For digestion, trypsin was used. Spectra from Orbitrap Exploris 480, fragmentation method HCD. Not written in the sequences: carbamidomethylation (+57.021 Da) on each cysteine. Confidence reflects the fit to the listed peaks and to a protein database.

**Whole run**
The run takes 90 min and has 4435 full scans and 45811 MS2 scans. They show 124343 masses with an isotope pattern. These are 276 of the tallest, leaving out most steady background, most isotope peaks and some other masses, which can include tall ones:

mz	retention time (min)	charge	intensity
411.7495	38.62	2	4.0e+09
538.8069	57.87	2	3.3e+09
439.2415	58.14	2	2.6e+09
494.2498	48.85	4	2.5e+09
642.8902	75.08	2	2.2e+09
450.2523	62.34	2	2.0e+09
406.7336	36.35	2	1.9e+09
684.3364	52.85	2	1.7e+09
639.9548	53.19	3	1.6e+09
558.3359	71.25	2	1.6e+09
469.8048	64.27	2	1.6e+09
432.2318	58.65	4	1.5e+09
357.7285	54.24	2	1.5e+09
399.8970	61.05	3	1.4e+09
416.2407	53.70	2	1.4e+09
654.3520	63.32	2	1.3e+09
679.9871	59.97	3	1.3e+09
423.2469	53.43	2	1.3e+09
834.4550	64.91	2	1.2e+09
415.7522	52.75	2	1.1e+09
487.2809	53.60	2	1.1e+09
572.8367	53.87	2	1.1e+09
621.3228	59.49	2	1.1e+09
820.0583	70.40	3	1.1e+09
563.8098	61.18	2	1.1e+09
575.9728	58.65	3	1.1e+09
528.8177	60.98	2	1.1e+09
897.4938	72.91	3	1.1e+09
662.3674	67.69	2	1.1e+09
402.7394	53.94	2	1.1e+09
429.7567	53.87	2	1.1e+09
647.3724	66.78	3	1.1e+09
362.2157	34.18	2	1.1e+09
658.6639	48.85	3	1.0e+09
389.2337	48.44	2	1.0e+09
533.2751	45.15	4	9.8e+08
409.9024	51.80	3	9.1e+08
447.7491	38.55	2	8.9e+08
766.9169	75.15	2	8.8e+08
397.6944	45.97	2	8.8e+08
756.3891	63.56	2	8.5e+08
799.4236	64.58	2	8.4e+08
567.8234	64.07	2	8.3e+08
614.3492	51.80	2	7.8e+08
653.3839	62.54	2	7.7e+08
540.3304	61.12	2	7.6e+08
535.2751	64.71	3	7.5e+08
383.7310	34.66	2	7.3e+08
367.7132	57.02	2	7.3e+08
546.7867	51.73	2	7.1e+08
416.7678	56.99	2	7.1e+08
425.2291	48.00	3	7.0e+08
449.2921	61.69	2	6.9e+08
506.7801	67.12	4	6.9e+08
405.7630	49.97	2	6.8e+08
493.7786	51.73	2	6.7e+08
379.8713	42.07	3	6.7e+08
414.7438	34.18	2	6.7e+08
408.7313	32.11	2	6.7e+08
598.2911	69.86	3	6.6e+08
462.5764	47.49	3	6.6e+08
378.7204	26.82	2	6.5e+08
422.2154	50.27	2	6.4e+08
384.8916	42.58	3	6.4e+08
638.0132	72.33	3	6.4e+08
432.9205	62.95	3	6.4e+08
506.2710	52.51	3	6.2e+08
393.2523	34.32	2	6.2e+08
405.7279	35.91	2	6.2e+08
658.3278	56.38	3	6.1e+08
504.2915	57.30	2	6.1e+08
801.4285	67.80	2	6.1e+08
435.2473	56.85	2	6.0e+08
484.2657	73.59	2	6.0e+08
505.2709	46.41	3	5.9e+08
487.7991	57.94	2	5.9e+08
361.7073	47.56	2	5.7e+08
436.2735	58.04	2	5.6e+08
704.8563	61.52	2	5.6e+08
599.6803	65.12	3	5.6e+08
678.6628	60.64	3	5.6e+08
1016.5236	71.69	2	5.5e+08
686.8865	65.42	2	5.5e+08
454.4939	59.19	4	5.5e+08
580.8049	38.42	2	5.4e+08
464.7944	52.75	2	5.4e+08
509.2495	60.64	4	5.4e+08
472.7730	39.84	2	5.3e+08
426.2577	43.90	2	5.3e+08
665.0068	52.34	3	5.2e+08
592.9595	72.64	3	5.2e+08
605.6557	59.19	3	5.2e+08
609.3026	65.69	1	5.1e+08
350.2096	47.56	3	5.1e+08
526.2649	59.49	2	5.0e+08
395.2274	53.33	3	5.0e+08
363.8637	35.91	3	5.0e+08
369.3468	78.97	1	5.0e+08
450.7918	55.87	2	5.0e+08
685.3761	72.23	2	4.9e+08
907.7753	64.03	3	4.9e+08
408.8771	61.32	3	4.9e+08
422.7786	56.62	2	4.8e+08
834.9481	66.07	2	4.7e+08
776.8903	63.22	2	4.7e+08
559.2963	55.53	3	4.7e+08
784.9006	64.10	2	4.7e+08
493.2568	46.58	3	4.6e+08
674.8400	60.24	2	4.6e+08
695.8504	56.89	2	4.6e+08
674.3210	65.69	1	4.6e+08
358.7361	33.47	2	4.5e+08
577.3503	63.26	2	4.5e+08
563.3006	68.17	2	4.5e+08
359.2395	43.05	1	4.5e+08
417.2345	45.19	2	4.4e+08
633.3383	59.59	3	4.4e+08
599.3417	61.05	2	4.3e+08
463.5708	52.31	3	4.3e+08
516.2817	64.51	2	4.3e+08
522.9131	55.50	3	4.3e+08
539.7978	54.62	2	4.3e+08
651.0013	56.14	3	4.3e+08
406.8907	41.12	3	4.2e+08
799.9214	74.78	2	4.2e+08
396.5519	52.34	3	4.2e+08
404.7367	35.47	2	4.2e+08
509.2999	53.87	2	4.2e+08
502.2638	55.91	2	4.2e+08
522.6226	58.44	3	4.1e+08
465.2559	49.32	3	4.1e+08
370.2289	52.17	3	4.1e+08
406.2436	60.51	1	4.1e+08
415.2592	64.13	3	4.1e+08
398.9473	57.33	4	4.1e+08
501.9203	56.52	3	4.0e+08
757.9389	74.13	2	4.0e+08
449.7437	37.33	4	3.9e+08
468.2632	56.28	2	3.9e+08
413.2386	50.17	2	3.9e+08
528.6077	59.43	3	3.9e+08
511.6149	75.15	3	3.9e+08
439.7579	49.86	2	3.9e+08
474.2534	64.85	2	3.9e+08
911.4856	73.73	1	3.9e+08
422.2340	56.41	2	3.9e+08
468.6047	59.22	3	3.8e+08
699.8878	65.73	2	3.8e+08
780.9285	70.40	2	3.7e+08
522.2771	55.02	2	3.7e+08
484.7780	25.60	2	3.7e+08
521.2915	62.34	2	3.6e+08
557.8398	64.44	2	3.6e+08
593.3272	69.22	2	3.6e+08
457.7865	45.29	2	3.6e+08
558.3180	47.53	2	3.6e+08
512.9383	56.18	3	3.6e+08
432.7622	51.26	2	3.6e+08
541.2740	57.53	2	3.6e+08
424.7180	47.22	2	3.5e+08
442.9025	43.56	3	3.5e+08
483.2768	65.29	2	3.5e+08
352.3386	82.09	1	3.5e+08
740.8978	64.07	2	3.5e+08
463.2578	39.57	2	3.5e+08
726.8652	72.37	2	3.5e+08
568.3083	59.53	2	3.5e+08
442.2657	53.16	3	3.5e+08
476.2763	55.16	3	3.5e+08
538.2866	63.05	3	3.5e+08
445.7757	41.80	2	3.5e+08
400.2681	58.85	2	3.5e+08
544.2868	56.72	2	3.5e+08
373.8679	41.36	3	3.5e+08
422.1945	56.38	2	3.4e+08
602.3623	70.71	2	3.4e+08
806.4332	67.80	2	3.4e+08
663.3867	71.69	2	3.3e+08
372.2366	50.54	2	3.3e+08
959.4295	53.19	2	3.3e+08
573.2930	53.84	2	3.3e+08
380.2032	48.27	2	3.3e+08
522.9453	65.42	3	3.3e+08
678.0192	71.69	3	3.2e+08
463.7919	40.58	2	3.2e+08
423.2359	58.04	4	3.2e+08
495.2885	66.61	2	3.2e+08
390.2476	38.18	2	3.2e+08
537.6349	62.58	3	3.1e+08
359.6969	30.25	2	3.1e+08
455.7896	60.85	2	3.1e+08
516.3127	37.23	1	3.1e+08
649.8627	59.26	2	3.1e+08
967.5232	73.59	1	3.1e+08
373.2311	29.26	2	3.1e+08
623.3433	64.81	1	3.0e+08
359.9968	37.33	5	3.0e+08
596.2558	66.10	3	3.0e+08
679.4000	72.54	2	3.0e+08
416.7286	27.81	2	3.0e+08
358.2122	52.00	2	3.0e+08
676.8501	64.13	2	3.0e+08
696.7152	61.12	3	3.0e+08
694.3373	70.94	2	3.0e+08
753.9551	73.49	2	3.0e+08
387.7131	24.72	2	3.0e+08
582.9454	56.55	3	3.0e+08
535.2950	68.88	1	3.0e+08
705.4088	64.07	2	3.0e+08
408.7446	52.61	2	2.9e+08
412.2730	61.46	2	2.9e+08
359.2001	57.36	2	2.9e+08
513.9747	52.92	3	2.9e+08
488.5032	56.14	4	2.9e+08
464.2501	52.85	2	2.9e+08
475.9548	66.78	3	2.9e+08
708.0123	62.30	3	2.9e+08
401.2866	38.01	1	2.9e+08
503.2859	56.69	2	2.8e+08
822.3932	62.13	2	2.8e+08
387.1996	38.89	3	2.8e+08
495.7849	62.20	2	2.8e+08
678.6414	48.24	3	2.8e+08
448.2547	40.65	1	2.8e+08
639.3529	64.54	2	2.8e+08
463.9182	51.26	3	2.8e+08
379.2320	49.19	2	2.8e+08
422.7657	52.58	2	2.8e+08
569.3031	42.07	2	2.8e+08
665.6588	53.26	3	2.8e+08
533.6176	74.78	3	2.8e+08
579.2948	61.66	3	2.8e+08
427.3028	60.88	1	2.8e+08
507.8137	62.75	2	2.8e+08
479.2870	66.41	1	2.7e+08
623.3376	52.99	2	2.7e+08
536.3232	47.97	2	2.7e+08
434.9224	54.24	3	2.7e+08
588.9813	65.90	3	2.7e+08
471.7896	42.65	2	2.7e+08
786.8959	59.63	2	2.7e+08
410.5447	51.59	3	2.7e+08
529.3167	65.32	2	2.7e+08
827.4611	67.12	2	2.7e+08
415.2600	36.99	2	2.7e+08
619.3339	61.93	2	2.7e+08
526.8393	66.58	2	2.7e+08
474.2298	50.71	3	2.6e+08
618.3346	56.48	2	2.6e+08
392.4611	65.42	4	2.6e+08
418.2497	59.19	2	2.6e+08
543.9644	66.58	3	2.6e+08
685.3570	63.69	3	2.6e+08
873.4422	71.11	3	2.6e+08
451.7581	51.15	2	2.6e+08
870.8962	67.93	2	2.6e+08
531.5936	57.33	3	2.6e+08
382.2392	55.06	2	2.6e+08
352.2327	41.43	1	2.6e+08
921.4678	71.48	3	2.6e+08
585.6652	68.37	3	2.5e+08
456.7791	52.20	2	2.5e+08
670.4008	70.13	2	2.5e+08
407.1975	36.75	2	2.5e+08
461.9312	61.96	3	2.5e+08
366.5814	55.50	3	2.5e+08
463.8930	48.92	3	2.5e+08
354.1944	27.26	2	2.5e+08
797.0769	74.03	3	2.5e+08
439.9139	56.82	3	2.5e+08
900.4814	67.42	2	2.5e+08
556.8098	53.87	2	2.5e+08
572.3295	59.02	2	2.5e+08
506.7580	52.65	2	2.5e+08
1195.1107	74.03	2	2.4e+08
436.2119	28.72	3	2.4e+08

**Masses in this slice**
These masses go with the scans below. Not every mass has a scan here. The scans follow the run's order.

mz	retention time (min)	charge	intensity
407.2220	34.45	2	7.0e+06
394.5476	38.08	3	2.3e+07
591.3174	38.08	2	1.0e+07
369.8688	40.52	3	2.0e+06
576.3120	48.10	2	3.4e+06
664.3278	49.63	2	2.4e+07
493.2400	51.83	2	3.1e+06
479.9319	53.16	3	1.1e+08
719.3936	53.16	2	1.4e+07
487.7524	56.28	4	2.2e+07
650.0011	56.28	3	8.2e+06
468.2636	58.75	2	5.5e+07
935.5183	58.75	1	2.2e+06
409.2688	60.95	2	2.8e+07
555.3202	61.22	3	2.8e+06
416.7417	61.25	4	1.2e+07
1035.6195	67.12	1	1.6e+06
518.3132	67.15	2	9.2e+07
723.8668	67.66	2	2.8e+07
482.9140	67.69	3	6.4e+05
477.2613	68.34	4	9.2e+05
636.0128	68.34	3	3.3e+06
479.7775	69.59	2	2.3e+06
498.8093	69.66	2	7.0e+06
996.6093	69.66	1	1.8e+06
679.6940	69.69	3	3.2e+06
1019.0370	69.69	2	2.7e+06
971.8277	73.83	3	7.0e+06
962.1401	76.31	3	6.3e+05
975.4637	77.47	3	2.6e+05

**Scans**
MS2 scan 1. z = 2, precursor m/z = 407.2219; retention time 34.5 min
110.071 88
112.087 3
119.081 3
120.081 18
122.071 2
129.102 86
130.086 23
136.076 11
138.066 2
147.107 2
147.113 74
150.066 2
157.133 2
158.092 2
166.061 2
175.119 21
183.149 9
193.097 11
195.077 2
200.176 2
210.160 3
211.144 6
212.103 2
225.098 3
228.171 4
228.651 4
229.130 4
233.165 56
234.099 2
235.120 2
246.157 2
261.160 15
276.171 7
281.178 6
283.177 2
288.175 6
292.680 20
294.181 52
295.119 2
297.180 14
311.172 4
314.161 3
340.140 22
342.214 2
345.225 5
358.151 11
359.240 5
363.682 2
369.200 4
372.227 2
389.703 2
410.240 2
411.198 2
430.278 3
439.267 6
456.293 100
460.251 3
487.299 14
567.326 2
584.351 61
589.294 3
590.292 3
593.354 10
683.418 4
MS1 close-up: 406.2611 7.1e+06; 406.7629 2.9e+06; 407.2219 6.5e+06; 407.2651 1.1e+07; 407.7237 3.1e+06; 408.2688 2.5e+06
Peptide call: GYHPLAR
Confidence: confident
Close rivals: none
Marked peaks:
y4: 456.293
Imm-H: 110.071
b3-H2O: 340.140
y1: 175.119
y5++: 297.180
a2: 193.097
Imm-Y: 136.076
b3: 358.151
y5: 593.354
y4-NH3: 439.267
y3: 359.240
y4++: 228.651
y2-NH3: 229.130
Imm-R-NH3: 112.087
y3-NH3: 342.214
y1-NH3: 158.092
y2: 246.157

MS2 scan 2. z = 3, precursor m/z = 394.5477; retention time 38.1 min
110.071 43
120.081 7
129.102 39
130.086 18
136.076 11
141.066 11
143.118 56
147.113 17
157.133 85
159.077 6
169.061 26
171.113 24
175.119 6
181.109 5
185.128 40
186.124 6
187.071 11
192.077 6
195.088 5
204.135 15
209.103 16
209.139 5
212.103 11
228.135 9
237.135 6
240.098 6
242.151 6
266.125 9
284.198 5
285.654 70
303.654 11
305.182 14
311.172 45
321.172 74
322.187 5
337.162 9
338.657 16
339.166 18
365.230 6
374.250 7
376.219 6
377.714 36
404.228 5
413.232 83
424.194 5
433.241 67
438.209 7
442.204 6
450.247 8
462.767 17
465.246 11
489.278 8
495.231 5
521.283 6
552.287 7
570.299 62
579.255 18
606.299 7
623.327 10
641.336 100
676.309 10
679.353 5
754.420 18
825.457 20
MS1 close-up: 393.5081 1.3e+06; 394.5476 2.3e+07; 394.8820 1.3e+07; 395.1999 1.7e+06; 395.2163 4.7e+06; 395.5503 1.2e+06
Peptide call: EGAVAIAHGATGK
Confidence: confident
Close rivals: none
Marked peaks:
y7: 641.336
internal-AI-CO: 157.133
y9++: 413.232
y7++: 321.172
y6++: 285.654
y5: 433.241
y6: 570.299
internal-AV-CO: 143.118
Imm-H: 110.071
internal-AI: 185.128
y1-H2O: 129.102
y8++: 377.714
b2-H2O: 169.061
internal-AV: 171.113
y9: 825.457
y8: 754.420
b4-H2O: 339.166
y1-NH3: 130.086
y1: 147.113
y10++: 462.767
internal-AH: 209.103
y2: 204.135
y3: 305.182
b2: 187.071
y7-H2O: 623.327
internal-AHG: 266.125
internal-GAV: 228.135
internal-AHGA: 337.162
y11-H2O++: 489.278
y6-H2O: 552.287
a2: 159.077
y2-H2O: 186.124
y4: 376.219
b3-H2O: 240.098
internal-AVA: 242.151
internal-AH-CO: 181.109
internal-IAH: 322.187
internal-VAI: 284.198
internal-HG: 195.088
y9-H2O++: 404.228

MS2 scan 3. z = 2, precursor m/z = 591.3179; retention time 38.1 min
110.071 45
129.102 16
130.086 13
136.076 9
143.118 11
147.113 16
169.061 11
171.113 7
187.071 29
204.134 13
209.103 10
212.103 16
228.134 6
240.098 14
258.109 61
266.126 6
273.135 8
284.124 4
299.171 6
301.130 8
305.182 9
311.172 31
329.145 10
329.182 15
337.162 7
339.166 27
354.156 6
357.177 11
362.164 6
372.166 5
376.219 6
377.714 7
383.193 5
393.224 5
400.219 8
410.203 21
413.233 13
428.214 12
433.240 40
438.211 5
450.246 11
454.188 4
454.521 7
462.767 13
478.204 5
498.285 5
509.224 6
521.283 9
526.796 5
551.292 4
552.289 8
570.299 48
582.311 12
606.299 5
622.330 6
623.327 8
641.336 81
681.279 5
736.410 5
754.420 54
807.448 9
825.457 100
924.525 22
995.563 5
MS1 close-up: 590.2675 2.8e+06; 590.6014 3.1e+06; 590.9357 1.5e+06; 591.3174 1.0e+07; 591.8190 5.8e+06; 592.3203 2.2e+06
The same neutral mass as scan 2, at another charge and at about the same time. Recurring here: that scan's y5, y6, y7, y8, y8++, y9, y9++ and y10++.
Peptide call: EGAVAIAHGATGK
Confidence: confident
Close rivals: none
Marked peaks:
y9: 825.457
y7: 641.336
b3: 258.109
y8: 754.420
y6: 570.299
Imm-H: 110.071
y5: 433.240
b2: 187.071
b4-H2O: 339.166
y10: 924.525
b5-H2O: 410.203
y1: 147.113
y1-H2O: 129.102
a4: 329.182
b3-H2O: 240.098
y1-NH3: 130.086
y10++: 462.767
y9++: 413.233
y2: 204.134
b5: 428.214
parent-H2O++: 582.311
b4: 357.177
internal-AV-CO: 143.118
b2-H2O: 169.061
internal-AH: 209.103
y3: 305.182
y9-H2O: 807.448
y7-H2O: 623.327
y6-H2O: 552.289
a5: 400.219
internal-AV: 171.113
internal-AHGA: 337.162
y8++: 377.714
internal-AHG: 266.126
internal-GAVA: 299.171
y4: 376.219
internal-GAV: 228.134
y8-H2O: 736.410
y11++: 498.285
y11: 995.563
y12++: 526.796
internal-AIAH: 393.224

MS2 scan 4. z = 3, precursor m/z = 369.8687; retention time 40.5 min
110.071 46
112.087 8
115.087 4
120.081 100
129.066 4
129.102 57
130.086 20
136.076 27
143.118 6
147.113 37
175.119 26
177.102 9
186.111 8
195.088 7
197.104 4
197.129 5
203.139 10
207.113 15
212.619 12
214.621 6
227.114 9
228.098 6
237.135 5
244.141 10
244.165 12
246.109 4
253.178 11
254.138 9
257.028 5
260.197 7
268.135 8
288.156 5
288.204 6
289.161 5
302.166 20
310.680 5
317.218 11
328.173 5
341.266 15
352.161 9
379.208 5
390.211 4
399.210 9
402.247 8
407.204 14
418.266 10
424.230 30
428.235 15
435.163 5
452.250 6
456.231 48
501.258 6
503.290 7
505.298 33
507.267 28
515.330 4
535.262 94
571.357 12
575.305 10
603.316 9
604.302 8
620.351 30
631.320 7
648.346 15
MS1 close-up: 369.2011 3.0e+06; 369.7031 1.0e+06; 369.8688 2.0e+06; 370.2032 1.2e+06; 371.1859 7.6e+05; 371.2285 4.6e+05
Peptide call: GRGGAGFSTGLK
Confidence: confident
Close rivals: none
Marked peaks:
Imm-F: 120.081
y1-H2O: 129.102
b6: 456.231
y1: 147.113
y5: 505.298
y1-NH3: 130.086
a6: 428.235
y3: 317.218
y4: 418.266
b5: 399.210
Imm-R-NH3: 112.087
y2: 260.197
internal-STG-H2O: 228.098
b4: 328.173
internal-STG: 246.109
b2-NH3: 197.104

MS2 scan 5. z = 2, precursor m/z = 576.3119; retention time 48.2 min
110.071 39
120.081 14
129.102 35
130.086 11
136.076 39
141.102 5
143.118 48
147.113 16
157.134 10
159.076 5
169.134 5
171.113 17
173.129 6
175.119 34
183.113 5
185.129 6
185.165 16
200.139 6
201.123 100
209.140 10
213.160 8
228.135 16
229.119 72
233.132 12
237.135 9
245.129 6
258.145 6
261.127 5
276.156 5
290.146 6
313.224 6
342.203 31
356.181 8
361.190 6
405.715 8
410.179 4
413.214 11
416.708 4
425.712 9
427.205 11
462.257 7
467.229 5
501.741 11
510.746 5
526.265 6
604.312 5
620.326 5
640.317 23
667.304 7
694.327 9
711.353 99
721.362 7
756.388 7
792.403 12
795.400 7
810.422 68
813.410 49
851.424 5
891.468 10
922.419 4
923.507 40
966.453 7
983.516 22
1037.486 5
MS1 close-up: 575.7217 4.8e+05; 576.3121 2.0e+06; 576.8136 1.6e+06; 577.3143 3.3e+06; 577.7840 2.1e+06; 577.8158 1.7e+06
Peptide call: DILVANVHDR
Confidence: confident
Close rivals: none
Marked peaks:
a2: 201.123
y6: 711.353
b2: 229.119
y7: 810.422
internal-VA-CO: 143.118
y8: 923.507
Imm-H: 110.071
y1: 175.119
b3: 342.203
y5: 640.317
internal-VA: 171.113
internal-LV-CO: 185.165
y3: 427.205
internal-VH-CO: 209.140
internal-VH: 237.135
y6-NH3: 694.327
internal-LV: 213.160
y7++: 405.715
y6++: 356.181
y8++: 462.257
y2: 290.146
y3-NH3: 410.179

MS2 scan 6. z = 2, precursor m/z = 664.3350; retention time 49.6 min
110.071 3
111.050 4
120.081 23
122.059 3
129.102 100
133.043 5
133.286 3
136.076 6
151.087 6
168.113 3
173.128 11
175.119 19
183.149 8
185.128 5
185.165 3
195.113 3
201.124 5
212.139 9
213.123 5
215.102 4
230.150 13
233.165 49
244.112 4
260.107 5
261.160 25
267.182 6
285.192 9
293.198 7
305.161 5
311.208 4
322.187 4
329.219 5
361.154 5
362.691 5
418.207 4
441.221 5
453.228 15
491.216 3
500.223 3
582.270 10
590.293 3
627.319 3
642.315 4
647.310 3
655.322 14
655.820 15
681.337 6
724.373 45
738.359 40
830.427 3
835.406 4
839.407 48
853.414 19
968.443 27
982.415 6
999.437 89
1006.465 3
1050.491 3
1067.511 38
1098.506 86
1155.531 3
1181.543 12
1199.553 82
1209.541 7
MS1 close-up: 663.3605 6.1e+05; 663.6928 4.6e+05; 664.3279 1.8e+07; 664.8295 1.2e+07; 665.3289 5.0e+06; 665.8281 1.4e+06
Peptide call: FIVDEPSVHER
Confidence: confident
Close rivals: none
Marked peaks:
a2: 233.165
y6: 724.373
y9: 1067.511
y8: 968.443
b2: 261.160
Imm-F: 120.081
y1: 175.119
y7: 853.414
parent-NH3++: 655.820
y6++: 362.691
y3: 441.221
y5-H2O++: 305.161
y7-H2O++: 418.207
y7-H2O: 835.406
y5: 627.319
y9-NH3: 1050.491
Imm-H: 110.071
Probable second peptide in the scan: KTVCTGVEMFR, 2+, precursor 664.33. Ions: b2 230.150, y2 322.187, b3 329.219, y3 453.228, y4 582.270, b5 590.293, y5 681.337, y6 738.359, y7 839.407, y8 999.437, b9 1006.465, y9 1098.506, y10 1199.553

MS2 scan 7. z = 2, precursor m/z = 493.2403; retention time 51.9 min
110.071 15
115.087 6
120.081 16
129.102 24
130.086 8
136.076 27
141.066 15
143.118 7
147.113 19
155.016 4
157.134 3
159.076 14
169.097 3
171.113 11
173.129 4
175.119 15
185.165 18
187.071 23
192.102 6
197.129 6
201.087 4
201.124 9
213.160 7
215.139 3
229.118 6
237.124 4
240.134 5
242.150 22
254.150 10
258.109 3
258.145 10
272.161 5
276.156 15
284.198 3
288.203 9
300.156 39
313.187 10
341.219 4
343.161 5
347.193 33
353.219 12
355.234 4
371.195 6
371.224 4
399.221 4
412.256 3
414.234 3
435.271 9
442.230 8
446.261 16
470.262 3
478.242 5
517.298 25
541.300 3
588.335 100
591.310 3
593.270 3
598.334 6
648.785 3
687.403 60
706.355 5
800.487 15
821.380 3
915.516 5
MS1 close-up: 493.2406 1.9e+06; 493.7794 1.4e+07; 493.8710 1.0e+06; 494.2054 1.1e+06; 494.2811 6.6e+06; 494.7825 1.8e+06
Peptide call: EGSNYFLR
Confidence: confident
Close rivals: none
Marked peaks:
Imm-Y: 136.076
b2: 187.071
Imm-F: 120.081
y1: 175.119
a2: 159.076
y2: 288.203
y3: 435.271
y4: 598.334
Probable second peptide in the scan: ADLVAAVAEK, 2+, precursor 493.78. Ions: y1 147.113, y2 276.156, b3 300.156, y3 347.193, b4 399.221, y4 446.261, b5 470.262, y5 517.298, b6 541.300, y6 588.335, y7 687.403, y8 800.487, y9 915.516

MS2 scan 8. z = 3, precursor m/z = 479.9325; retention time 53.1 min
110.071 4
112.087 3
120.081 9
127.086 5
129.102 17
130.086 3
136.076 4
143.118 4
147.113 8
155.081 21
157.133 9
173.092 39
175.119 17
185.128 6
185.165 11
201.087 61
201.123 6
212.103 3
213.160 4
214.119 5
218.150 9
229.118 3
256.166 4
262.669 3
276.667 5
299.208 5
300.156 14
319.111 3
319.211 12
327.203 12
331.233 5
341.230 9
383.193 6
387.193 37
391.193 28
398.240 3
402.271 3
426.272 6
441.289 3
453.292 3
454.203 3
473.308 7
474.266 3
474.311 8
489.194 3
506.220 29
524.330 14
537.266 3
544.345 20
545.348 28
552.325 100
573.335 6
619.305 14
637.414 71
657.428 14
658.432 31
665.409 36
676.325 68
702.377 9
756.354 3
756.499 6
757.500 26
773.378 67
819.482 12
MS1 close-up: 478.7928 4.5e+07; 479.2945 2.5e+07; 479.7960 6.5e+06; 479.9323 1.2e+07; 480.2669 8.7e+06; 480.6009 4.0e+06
Peptide call: ALRPNIPGIDSER
Confidence: confident
Close rivals: none
Marked peaks:
b5: 552.325
a6: 637.414
y6: 676.325
y7: 773.378
y7++: 387.193
b6: 665.409
y4: 506.220
y3: 391.193
internal-PG: 155.081
y1: 175.119
a5: 524.330
y5: 619.305
b8: 819.482
b3: 341.230
a2: 157.133
internal-PGID: 383.193
b2: 185.128
internal-ID-CO: 201.123
internal-PG-CO: 127.086
b5++: 276.667
internal-ID: 229.118
internal-PN: 212.103
y4-NH3: 489.194
Imm-R-NH3: 112.087
y7-NH3: 756.354
Probable second peptide in the scan: AEVLAAAIAK, 2+, precursor 478.79. Ions: y1 147.113, b2 201.087, y2 218.150, b3 300.156, y3 331.233, y4 402.271, y5 473.308, y6 544.345, y7 657.428, y8 756.499

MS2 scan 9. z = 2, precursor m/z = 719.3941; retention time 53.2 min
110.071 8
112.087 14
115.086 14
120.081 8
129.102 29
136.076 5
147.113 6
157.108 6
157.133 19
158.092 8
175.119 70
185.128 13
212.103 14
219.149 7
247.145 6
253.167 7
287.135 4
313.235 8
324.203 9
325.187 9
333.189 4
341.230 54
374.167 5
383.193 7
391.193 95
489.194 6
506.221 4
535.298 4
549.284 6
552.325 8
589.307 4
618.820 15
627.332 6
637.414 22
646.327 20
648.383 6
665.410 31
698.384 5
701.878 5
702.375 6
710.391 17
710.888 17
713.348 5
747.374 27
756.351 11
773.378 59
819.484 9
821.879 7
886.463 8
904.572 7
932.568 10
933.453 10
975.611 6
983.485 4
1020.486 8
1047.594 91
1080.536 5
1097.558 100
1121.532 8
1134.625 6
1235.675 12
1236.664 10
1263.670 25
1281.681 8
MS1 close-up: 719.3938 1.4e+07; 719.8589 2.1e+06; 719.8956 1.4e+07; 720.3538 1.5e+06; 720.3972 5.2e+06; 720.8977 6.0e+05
The same neutral mass as scan 8, in a different charge state and at about the same time. The peaks in common include scan 8's b3, b5, b6, b8, y1, y3, y4 and y7.
Peptide call: ALRPNIPGIDSER
Confidence: confident
Close rivals: none
Marked peaks:
y10: 1097.558
y3: 391.193
b10: 1047.594
y1: 175.119
y7: 773.378
b3: 341.230
b6: 665.410
b12: 1263.670
a6: 637.414
a2: 157.133
parent-H2O++ iso1: 710.888
parent-H2O++: 710.391
y11-NH3++: 618.820
Imm-R-NH3: 112.087
internal-PN: 212.103
b2: 185.128
a12: 1235.675
y7-NH3: 756.351
b9: 932.568
b8: 819.484
internal-PNI: 325.187
b3-NH3: 324.203
b5: 552.325
y1-NH3: 158.092
a3: 313.235
y8: 886.463
a9: 904.572
internal-PGID: 383.193
y11++: 627.332
y10++: 549.284
y4-NH3: 489.194
b6-NH3: 648.383
y1-H2O: 157.108
b11: 1134.625
y3-NH3: 374.167
y10-NH3: 1080.536
y2-NH3: 287.135
b5-NH3: 535.298
y4: 506.221
y9-NH3: 983.485

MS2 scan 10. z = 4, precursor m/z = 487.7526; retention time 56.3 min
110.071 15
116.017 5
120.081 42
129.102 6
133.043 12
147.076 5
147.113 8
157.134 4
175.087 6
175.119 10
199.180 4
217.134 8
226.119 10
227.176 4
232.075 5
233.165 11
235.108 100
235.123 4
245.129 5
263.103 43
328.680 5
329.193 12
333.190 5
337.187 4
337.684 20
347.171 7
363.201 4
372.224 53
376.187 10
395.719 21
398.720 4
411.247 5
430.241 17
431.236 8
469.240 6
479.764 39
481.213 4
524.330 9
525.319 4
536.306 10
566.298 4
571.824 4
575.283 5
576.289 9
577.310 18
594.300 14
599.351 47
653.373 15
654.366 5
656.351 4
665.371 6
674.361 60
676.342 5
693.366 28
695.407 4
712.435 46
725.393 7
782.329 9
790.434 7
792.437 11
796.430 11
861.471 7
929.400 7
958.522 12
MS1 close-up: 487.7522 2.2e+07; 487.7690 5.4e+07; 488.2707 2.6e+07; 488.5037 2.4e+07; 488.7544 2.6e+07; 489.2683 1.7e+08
Peptide call: FAQLDACALPAHELVHR
Confidence: confident
Close rivals: none
Marked peaks:
Imm-F: 120.081
y8++: 479.764
y6++: 395.719
Imm-H: 110.071
y5: 653.373
y8: 958.522
Imm-C(cam): 133.043
y9++: 536.306
y1: 175.119
y4: 524.330
y7++: 431.236
b3: 347.171
y6: 790.434
y7: 861.471
b5: 575.283
y3: 411.247
y10++: 571.824

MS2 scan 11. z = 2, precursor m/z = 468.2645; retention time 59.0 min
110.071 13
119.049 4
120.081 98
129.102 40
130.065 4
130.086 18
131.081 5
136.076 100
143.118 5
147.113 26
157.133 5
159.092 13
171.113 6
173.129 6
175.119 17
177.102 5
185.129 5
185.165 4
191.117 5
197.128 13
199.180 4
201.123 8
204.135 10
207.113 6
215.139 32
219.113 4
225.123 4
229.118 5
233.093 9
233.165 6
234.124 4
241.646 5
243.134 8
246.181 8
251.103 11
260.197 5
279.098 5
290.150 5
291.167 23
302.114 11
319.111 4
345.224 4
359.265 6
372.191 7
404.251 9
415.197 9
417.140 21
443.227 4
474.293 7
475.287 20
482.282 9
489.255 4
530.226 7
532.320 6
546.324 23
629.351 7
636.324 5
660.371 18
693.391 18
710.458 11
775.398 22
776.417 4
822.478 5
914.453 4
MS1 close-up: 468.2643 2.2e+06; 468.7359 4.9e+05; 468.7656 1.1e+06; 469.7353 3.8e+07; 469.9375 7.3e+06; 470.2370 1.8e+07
Peptide call: ELFAALSGK
Confidence: confident
Close rivals: none
Marked peaks:
Imm-F: 120.081
y1-H2O: 129.102
a2: 215.139
y1: 147.113
y6: 546.324
y3: 291.167
y5: 475.287
y1-NH3: 130.086
y7: 693.391
y2: 204.135
y4: 404.251
b2: 243.134
b3-H2O: 372.191
internal-FAA: 290.150
b2-H2O: 225.123
b4-H2O: 443.227

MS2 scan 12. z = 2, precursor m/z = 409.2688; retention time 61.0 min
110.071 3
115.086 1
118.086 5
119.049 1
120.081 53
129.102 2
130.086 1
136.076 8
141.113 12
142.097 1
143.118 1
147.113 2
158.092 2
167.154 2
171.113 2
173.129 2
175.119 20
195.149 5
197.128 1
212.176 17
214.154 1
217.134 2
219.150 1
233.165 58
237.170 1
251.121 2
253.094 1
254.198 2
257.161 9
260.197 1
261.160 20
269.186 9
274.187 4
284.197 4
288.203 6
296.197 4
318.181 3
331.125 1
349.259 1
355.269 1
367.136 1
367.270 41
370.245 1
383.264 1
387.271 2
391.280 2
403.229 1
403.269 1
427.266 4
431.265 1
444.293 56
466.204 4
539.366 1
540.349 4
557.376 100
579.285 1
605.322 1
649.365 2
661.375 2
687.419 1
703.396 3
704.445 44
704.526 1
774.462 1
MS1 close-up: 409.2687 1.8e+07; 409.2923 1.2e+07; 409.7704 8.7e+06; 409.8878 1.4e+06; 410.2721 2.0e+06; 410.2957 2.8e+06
Peptide call: IFIGIVR
Confidence: probable
Close rivals: none
Marked peaks:
y5: 557.376
a2: 233.165
y4: 444.293
Imm-F: 120.081
y6: 704.445
y1: 175.119
b2: 261.160
y2-NH3: 257.161
internal-IGI: 284.197
y5-NH3: 540.349
y2: 274.187
y4-NH3: 427.266
internal-FIG: 318.181
internal-IG: 171.113
y3: 387.271
y1-NH3: 158.092
b4: 431.265
internal-IG-CO: 143.118
y3-NH3: 370.245
a4: 403.269
y6-NH3: 687.419
internal-IGIV: 383.264

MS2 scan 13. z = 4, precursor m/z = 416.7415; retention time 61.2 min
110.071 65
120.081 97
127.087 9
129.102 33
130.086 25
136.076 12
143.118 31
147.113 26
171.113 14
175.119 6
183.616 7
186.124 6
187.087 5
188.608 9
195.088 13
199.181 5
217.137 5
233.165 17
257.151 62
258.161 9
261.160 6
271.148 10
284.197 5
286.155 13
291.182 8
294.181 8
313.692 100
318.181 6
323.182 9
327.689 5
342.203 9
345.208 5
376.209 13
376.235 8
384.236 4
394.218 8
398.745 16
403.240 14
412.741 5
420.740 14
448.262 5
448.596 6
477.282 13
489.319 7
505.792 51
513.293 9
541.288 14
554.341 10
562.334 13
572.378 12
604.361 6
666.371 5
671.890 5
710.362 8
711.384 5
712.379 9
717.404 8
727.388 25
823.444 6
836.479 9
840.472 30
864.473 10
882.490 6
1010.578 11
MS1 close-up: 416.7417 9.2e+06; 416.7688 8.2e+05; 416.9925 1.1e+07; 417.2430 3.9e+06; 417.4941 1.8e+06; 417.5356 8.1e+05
Peptide call: HGKAFLGLLNRYFK
Confidence: confident
Close rivals: none
Marked peaks:
Imm-F: 120.081
Imm-H: 110.071
y8++: 505.792
y1-H2O: 129.102
internal-LG-CO: 143.118
y6: 840.472
y1: 147.113
y1-NH3: 130.086
y5: 727.388
internal-FL-CO: 233.165
y6++: 420.740
internal-LG: 171.113
b5: 541.288
b11+++: 403.240
b4-H2O: 376.209
b2: 195.088
y9++: 562.334
y7++: 477.282
Imm-Y: 136.076
y8: 1010.578
b5++: 271.148
b3: 323.182
b4-H2O++: 188.608
a5: 513.293
b4: 394.218
y5-NH3: 710.362
y2: 294.181
internal-FL: 261.160
internal-FLG: 318.181
internal-GK: 186.124
b11++: 604.361
y6-NH3: 823.444
b8++: 412.741
b6++: 327.689
internal-LGL: 284.197
internal-LNR: 384.236

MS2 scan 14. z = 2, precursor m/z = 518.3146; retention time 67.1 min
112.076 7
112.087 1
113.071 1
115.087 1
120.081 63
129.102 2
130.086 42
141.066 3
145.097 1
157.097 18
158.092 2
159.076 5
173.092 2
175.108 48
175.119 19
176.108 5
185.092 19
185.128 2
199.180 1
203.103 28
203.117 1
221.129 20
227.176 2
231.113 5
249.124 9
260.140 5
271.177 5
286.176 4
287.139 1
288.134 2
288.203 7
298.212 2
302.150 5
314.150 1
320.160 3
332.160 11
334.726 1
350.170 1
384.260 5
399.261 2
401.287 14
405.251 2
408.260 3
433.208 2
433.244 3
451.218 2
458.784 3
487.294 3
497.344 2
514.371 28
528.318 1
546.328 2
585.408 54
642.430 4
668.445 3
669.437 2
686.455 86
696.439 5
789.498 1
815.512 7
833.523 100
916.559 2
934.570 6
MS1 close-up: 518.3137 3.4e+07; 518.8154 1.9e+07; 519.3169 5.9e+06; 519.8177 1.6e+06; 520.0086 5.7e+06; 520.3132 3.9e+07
Peptide call: TTFTALLLR
Confidence: confident
Close rivals: none
Marked peaks:
y7: 833.523
y6: 686.455
Imm-F: 120.081
y5: 585.408
a2: 175.108
b2: 203.103
y4: 514.371
internal-TF-CO: 221.129
y1: 175.119
b2-H2O: 185.092
y3: 401.287
b3-H2O: 332.160
internal-TF: 249.124
y7-H2O: 815.512
y2: 288.203
y8: 934.570
internal-FTA-H2O: 302.150
y2-NH3: 271.177
internal-TF-H2O: 231.113
y3-NH3: 384.260
internal-TAL: 286.176
internal-FTA: 320.160
internal-FTAL: 433.244
y8-H2O++: 458.784
y6-H2O: 668.445
y7-H2O++: 408.260
internal-TALL: 399.261
internal-TA: 173.092
internal-LL: 227.176
internal-ALL: 298.212
y4-NH3: 497.344
b4-H2O: 433.208
internal-AL: 185.128
y1-NH3: 158.092
y8-H2O: 916.559
b4: 451.218
y6-H2O++: 334.726
internal-LL-CO: 199.180
b3: 350.170
internal-TA-CO: 145.097
Imm-R-NH3: 112.087

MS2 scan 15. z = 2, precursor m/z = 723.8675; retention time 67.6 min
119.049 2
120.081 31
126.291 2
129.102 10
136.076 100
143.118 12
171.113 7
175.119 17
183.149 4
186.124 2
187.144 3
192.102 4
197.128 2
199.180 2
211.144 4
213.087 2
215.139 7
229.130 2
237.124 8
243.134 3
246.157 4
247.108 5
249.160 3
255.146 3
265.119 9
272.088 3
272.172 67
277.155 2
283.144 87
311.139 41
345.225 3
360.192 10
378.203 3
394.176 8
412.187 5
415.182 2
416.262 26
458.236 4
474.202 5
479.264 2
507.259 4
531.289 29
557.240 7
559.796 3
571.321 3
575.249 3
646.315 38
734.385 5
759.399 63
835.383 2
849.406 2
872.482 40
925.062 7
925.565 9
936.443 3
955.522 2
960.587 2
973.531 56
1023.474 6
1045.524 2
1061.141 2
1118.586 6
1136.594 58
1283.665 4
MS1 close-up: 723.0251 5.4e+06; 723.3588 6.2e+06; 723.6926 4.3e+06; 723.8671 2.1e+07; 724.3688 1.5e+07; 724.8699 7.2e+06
Peptide call: YFYTLIDDAVAR
Confidence: confident
Close rivals: none
Marked peaks:
Imm-Y: 136.076
a2: 283.144
y7: 759.399
y10: 1136.594
y9: 973.531
b2: 311.139
y8: 872.482
y6: 646.315
Imm-F: 120.081
y5: 531.289
y4: 416.262
y1: 175.119
internal-AV-CO: 143.118
internal-YTL-H2O: 360.192
internal-YT: 265.119
internal-FYT-H2O: 394.176
internal-YT-CO: 237.124
internal-TL: 215.139
internal-AV: 171.113
b4-H2O: 557.240
y10-H2O: 1118.586
b3: 474.202
internal-YT-H2O: 247.108
internal-FYT: 412.187
y11: 1283.665
y2: 246.157
b4: 575.249
internal-YTL: 378.203
internal-TL-CO: 187.144
y10-H2O++: 559.796
y3: 345.225
y9-H2O: 955.522
internal-TL-H2O: 197.128
internal-IDDA: 415.182
y2-NH3: 229.130

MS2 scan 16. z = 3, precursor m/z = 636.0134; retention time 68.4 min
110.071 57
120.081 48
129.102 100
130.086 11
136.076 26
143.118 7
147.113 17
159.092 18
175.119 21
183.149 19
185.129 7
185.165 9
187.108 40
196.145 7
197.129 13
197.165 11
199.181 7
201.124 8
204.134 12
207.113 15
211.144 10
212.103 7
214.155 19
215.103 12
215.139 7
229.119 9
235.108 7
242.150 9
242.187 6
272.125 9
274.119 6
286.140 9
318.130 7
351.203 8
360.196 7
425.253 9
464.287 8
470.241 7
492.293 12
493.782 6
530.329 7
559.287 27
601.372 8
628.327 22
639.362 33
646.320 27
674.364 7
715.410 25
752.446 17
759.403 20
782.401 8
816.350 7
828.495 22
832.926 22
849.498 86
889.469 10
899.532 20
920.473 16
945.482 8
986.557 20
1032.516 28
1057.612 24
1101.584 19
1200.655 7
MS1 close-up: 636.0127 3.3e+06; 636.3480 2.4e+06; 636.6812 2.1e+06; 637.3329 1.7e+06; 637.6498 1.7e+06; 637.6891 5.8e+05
Peptide call: KLTTDFVDHPLFAVFR
Confidence: confident
Close rivals: none
Marked peaks:
y7: 849.498
Imm-H: 110.071
Imm-F: 120.081
y5: 639.362
y14++: 832.926
y1: 175.119
y8: 986.557
y9: 1101.584
y6: 752.446
b8: 920.473
y4: 492.293
y15++: 889.469
y7++: 425.253
y13++: 782.401
y10: 1200.655
y11++: 674.364
internal-TTD: 318.130
b2: 242.187
y8++: 493.782

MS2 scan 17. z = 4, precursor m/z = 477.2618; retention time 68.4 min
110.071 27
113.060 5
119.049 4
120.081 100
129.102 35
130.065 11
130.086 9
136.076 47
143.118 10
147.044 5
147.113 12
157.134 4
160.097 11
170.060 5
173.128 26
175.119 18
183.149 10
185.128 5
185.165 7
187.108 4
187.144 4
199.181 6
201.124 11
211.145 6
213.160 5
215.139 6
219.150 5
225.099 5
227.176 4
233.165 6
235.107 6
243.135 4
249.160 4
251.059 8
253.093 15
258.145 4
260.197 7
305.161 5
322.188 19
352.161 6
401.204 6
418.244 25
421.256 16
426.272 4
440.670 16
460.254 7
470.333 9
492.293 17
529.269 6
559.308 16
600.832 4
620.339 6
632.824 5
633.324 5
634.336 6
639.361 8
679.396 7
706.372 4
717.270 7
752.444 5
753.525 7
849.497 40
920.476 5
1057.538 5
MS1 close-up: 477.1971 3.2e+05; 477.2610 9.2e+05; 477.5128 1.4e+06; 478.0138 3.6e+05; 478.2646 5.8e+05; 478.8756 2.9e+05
The same neutral mass as scan 16, at another charge and at about the same time. The peaks in common include scan 16's b8, y1, y4, y5, y6 and y7.
Peptide call: KLTTDFVDHPLFAVFR
Confidence: confident
Close rivals: none
Marked peaks:
Imm-F: 120.081
y7: 849.497
Imm-H: 110.071
y2: 322.188
y1: 175.119
y4: 492.293
b5: 559.308
y3: 421.256
internal-DH: 253.093
internal-PL-CO: 183.149
y5: 639.361
b9++: 529.269
internal-VDH: 352.161
internal-LT: 215.139
internal-PL: 211.145
b11++: 634.336
b9: 1057.538
internal-DH-CO: 225.099
y2-NH3: 305.161
b8: 920.476
y6: 752.444
b6: 706.372
y10++: 600.832
b4-H2O: 426.272
internal-LT-CO: 187.144

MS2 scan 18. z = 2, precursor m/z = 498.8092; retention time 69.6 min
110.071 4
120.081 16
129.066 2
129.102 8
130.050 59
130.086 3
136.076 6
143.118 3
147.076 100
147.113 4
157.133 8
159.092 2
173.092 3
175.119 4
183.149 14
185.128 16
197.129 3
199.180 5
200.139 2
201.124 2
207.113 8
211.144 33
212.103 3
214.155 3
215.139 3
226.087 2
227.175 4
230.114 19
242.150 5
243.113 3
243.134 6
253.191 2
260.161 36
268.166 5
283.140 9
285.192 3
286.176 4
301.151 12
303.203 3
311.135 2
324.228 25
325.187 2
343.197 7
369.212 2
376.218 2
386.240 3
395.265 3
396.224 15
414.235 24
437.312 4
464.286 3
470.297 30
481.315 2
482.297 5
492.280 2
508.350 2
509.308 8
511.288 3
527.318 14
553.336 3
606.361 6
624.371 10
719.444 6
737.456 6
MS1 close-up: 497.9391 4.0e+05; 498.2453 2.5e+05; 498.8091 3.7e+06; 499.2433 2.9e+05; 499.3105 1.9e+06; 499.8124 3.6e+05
Peptide call: IATQIPLLQ
Confidence: confident
Close rivals: none
Marked peaks:
y1: 147.076
y1-NH3: 130.050
y2: 260.161
internal-IP: 211.144
y4: 470.297
internal-IPL: 324.228
b4: 414.235
internal-TQ: 230.114
b2: 185.128
b4-H2O: 396.224
b5: 527.318
internal-IP-CO: 183.149
internal-ATQ: 301.151
b6: 624.371
internal-ATQ-H2O: 283.140
a2: 157.133
b5-H2O: 509.308
internal-TQI: 343.197
b7-H2O: 719.444
y2-NH3: 243.134
b6-H2O: 606.361
b7: 737.456
y2-H2O: 242.150
internal-LL-CO: 199.180
b3-H2O: 268.166
internal-IPLL: 437.312
internal-LL: 227.175
b3: 286.176
a4: 386.240
internal-TQ-H2O: 212.103
internal-AT: 173.092
y1-H2O: 129.066
internal-TQI-H2O: 325.187

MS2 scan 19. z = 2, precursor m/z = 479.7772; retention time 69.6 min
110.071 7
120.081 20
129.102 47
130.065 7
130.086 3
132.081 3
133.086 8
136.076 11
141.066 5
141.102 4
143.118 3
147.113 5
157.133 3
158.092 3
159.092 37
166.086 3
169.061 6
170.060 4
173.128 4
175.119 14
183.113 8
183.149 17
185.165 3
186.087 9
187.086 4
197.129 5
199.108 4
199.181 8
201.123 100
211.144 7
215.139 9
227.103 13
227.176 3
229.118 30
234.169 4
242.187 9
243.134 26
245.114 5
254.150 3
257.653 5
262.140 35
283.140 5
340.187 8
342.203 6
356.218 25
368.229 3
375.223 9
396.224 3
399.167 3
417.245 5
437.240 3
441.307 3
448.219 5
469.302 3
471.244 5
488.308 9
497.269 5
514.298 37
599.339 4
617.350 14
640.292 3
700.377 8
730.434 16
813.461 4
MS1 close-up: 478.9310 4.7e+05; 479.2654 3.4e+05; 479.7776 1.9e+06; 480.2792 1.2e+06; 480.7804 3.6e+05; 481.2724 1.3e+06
Peptide call: DLLELIKD
Confidence: confident
Close rivals: none
Marked peaks:
a2: 201.123
y2: 262.140
b2: 229.118
internal-LLE: 356.218
y6: 730.434
y5: 617.350
y3: 375.223
y4: 488.308
b3: 342.203
b4: 471.244
y2-NH3: 245.114
y5-H2O: 599.339
internal-LLEL: 469.302

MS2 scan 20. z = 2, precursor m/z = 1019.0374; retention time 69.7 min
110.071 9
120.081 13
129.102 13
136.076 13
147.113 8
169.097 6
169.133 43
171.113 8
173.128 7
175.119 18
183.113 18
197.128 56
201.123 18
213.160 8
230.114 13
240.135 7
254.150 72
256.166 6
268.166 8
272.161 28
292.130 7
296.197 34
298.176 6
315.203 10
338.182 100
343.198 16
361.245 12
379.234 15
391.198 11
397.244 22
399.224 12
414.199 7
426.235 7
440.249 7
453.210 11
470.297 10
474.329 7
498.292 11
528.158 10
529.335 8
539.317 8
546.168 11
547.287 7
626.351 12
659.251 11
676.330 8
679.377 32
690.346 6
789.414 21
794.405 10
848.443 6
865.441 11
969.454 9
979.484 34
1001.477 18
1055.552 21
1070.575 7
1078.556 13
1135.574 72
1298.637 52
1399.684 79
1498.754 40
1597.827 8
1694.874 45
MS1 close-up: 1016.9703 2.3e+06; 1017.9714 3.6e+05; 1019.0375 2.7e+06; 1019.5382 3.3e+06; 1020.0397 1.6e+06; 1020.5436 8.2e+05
Peptide call: LSAAPVVTYGVNADLLDYR
Confidence: confident
Close rivals: none
Marked peaks:
y2: 338.182
y12: 1399.684
y10: 1135.574
b3-H2O: 254.150
internal-PV: 197.128
y11: 1298.637
y15: 1694.874
internal-PV-CO: 169.133
y13: 1498.754
internal-PVV: 296.197
y8: 979.484
y5: 679.377
b3: 272.161
internal-PVVT: 397.244
b2-H2O: 183.113
b2: 201.123
y1: 175.119
b4: 343.198
internal-SAA: 230.114
y9: 1078.556
Imm-Y: 136.076
y3: 453.210
y7: 865.441
a4: 315.203
y6: 794.405
internal-APV: 268.166
b6: 539.317
y14: 1597.827
internal-AAP: 240.135
b5: 440.249
a2: 173.128
internal-NADL: 414.199
internal-AP: 169.097

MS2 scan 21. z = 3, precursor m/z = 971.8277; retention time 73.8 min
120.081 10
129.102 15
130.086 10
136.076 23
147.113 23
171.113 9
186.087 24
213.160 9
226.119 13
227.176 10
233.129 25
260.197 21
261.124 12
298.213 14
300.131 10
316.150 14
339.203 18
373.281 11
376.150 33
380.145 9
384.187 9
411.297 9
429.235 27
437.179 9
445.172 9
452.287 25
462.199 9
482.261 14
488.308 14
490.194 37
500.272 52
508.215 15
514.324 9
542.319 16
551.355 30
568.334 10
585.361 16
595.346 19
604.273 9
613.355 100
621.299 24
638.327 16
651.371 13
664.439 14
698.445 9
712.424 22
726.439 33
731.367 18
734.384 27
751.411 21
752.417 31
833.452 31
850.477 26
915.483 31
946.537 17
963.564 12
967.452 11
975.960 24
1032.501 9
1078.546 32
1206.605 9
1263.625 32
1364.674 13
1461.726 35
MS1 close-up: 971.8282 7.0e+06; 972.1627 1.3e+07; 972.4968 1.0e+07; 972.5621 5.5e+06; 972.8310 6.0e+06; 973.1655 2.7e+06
Peptide call: ANNPGALLVIPYDNPTGQYYTYDILK
Confidence: confident
Close rivals: none
Marked peaks:
internal-PYDN: 490.194
y12: 1461.726
internal-PYD: 376.150
y8: 1078.546
y10: 1263.625
y7: 915.483
b9-NH3: 833.452
y6: 752.417
internal-PGALLV: 551.355
b8-NH3: 734.384
b9: 850.477
internal-PY-CO: 233.129
internal-PGALL: 452.287
y16++: 975.960
b7-NH3: 621.299
b2: 186.087
Imm-Y: 136.076
y1: 147.113
y2: 260.197
b8: 751.411
internal-PGAL: 339.203
y12++: 731.367
b10-NH3: 946.537
b7: 638.327
b6-NH3: 508.215
y1-H2O: 129.102
internal-ALL: 298.213
y4: 488.308
y5: 651.371
internal-PGA: 226.119
y11: 1364.674
internal-PY: 261.124
b10: 963.564
y3: 373.281
y16-NH3++: 967.452
b3: 300.131
y1-NH3: 130.086
internal-LL: 227.176
y17++: 1032.501
b5-NH3: 437.179
internal-LV: 213.160
internal-PTGQ: 384.187
y9: 1206.605
internal-TYD: 380.145

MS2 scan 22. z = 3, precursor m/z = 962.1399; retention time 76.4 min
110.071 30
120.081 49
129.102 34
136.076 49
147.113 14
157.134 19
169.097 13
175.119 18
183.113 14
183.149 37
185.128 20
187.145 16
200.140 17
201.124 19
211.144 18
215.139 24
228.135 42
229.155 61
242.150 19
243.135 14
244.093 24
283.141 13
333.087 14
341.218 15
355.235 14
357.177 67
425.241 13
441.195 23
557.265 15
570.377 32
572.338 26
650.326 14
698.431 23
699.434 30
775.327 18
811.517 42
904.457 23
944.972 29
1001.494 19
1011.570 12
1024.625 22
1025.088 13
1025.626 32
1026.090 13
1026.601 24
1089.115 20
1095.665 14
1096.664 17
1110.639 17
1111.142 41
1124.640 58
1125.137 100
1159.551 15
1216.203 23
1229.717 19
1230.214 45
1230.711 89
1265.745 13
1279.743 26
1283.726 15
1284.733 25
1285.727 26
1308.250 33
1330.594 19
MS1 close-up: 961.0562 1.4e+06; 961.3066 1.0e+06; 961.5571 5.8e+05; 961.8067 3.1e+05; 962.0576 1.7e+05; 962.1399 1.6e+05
Peptide call: INELVDSLTLEDLVHEYNVMSGHSGI
Confidence: possible
Close rivals: none
Marked peaks:
b3: 357.177
Imm-Y: 136.076
b2: 228.135
Imm-H: 110.071
y12: 1330.594
a2: 200.140
y6: 557.265

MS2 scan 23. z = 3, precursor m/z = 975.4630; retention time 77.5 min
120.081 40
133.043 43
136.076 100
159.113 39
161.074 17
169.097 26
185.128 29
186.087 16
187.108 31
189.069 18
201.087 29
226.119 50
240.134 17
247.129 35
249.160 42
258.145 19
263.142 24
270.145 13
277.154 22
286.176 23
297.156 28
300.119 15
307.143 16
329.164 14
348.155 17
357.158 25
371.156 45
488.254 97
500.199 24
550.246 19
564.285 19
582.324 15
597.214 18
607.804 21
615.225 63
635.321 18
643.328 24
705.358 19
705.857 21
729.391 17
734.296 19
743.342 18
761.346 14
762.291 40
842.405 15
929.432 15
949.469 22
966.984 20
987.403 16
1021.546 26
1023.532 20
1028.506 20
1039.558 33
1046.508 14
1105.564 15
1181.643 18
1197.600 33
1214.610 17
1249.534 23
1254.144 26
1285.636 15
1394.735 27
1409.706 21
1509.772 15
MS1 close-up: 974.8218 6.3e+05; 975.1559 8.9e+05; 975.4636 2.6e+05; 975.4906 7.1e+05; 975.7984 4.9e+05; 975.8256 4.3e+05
Peptide call: LATPAQFSETVSAVCLPSADEDFPAGML
Confidence: probable
Close rivals: none
Marked peaks:
y5: 488.254
internal-PSADED: 615.225
internal-PAG: 226.119
internal-PSAD: 371.156
Imm-C(cam): 133.043
Imm-F: 120.081
b2: 185.128
internal-PAQ: 297.156
internal-PAGM: 357.158
internal-PSADE: 500.199
y2: 263.142
y12: 1249.534
b3: 286.176
b10-H2O: 1028.506
internal-VSA: 258.145
y6: 635.321
b12-H2O: 1214.610
b7: 729.391
internal-VSA-H2O: 240.134
b6: 582.324
b13-H2O: 1285.636
b10: 1046.508
internal-ATP: 270.145

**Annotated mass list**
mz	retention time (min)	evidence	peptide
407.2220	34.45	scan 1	GYHPLAR
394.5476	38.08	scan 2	EGAVAIAHGATGK
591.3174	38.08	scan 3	EGAVAIAHGATGK
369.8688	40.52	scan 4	GRGGAGFSTGLK
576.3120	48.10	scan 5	DILVANVHDR
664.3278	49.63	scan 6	FIVDEPSVHER
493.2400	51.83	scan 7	EGSNYFLR
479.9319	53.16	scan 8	ALRPNIPGIDSER
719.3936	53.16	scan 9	ALRPNIPGIDSER
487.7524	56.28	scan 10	FAQLDACALPAHELVHR
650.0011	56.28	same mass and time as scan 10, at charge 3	FAQLDACALPAHELVHR
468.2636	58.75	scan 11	ELFAALSGK
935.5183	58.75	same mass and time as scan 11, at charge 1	ELFAALSGK
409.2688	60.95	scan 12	IFIGIVR
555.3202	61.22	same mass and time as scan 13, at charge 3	HGKAFLGLLNRYFK
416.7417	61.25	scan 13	HGKAFLGLLNRYFK
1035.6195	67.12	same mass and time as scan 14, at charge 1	TTFTALLLR
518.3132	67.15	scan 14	TTFTALLLR
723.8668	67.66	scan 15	YFYTLIDDAVAR
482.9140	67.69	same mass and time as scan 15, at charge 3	YFYTLIDDAVAR
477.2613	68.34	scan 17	KLTTDFVDHPLFAVFR
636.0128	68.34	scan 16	KLTTDFVDHPLFAVFR
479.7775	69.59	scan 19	DLLELIKD
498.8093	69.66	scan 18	IATQIPLLQ
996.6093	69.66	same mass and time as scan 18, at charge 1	IATQIPLLQ
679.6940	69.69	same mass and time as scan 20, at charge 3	LSAAPVVTYGVNADLLDYR
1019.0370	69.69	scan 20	LSAAPVVTYGVNADLLDYR
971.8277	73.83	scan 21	ANNPGALLVIPYDNPTGQYYTYDILK
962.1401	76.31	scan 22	INELVDSLTLEDLVHEYNVMSGHSGI (uncertain)
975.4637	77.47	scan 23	LATPAQFSETVSAVCLPSADEDFPAGML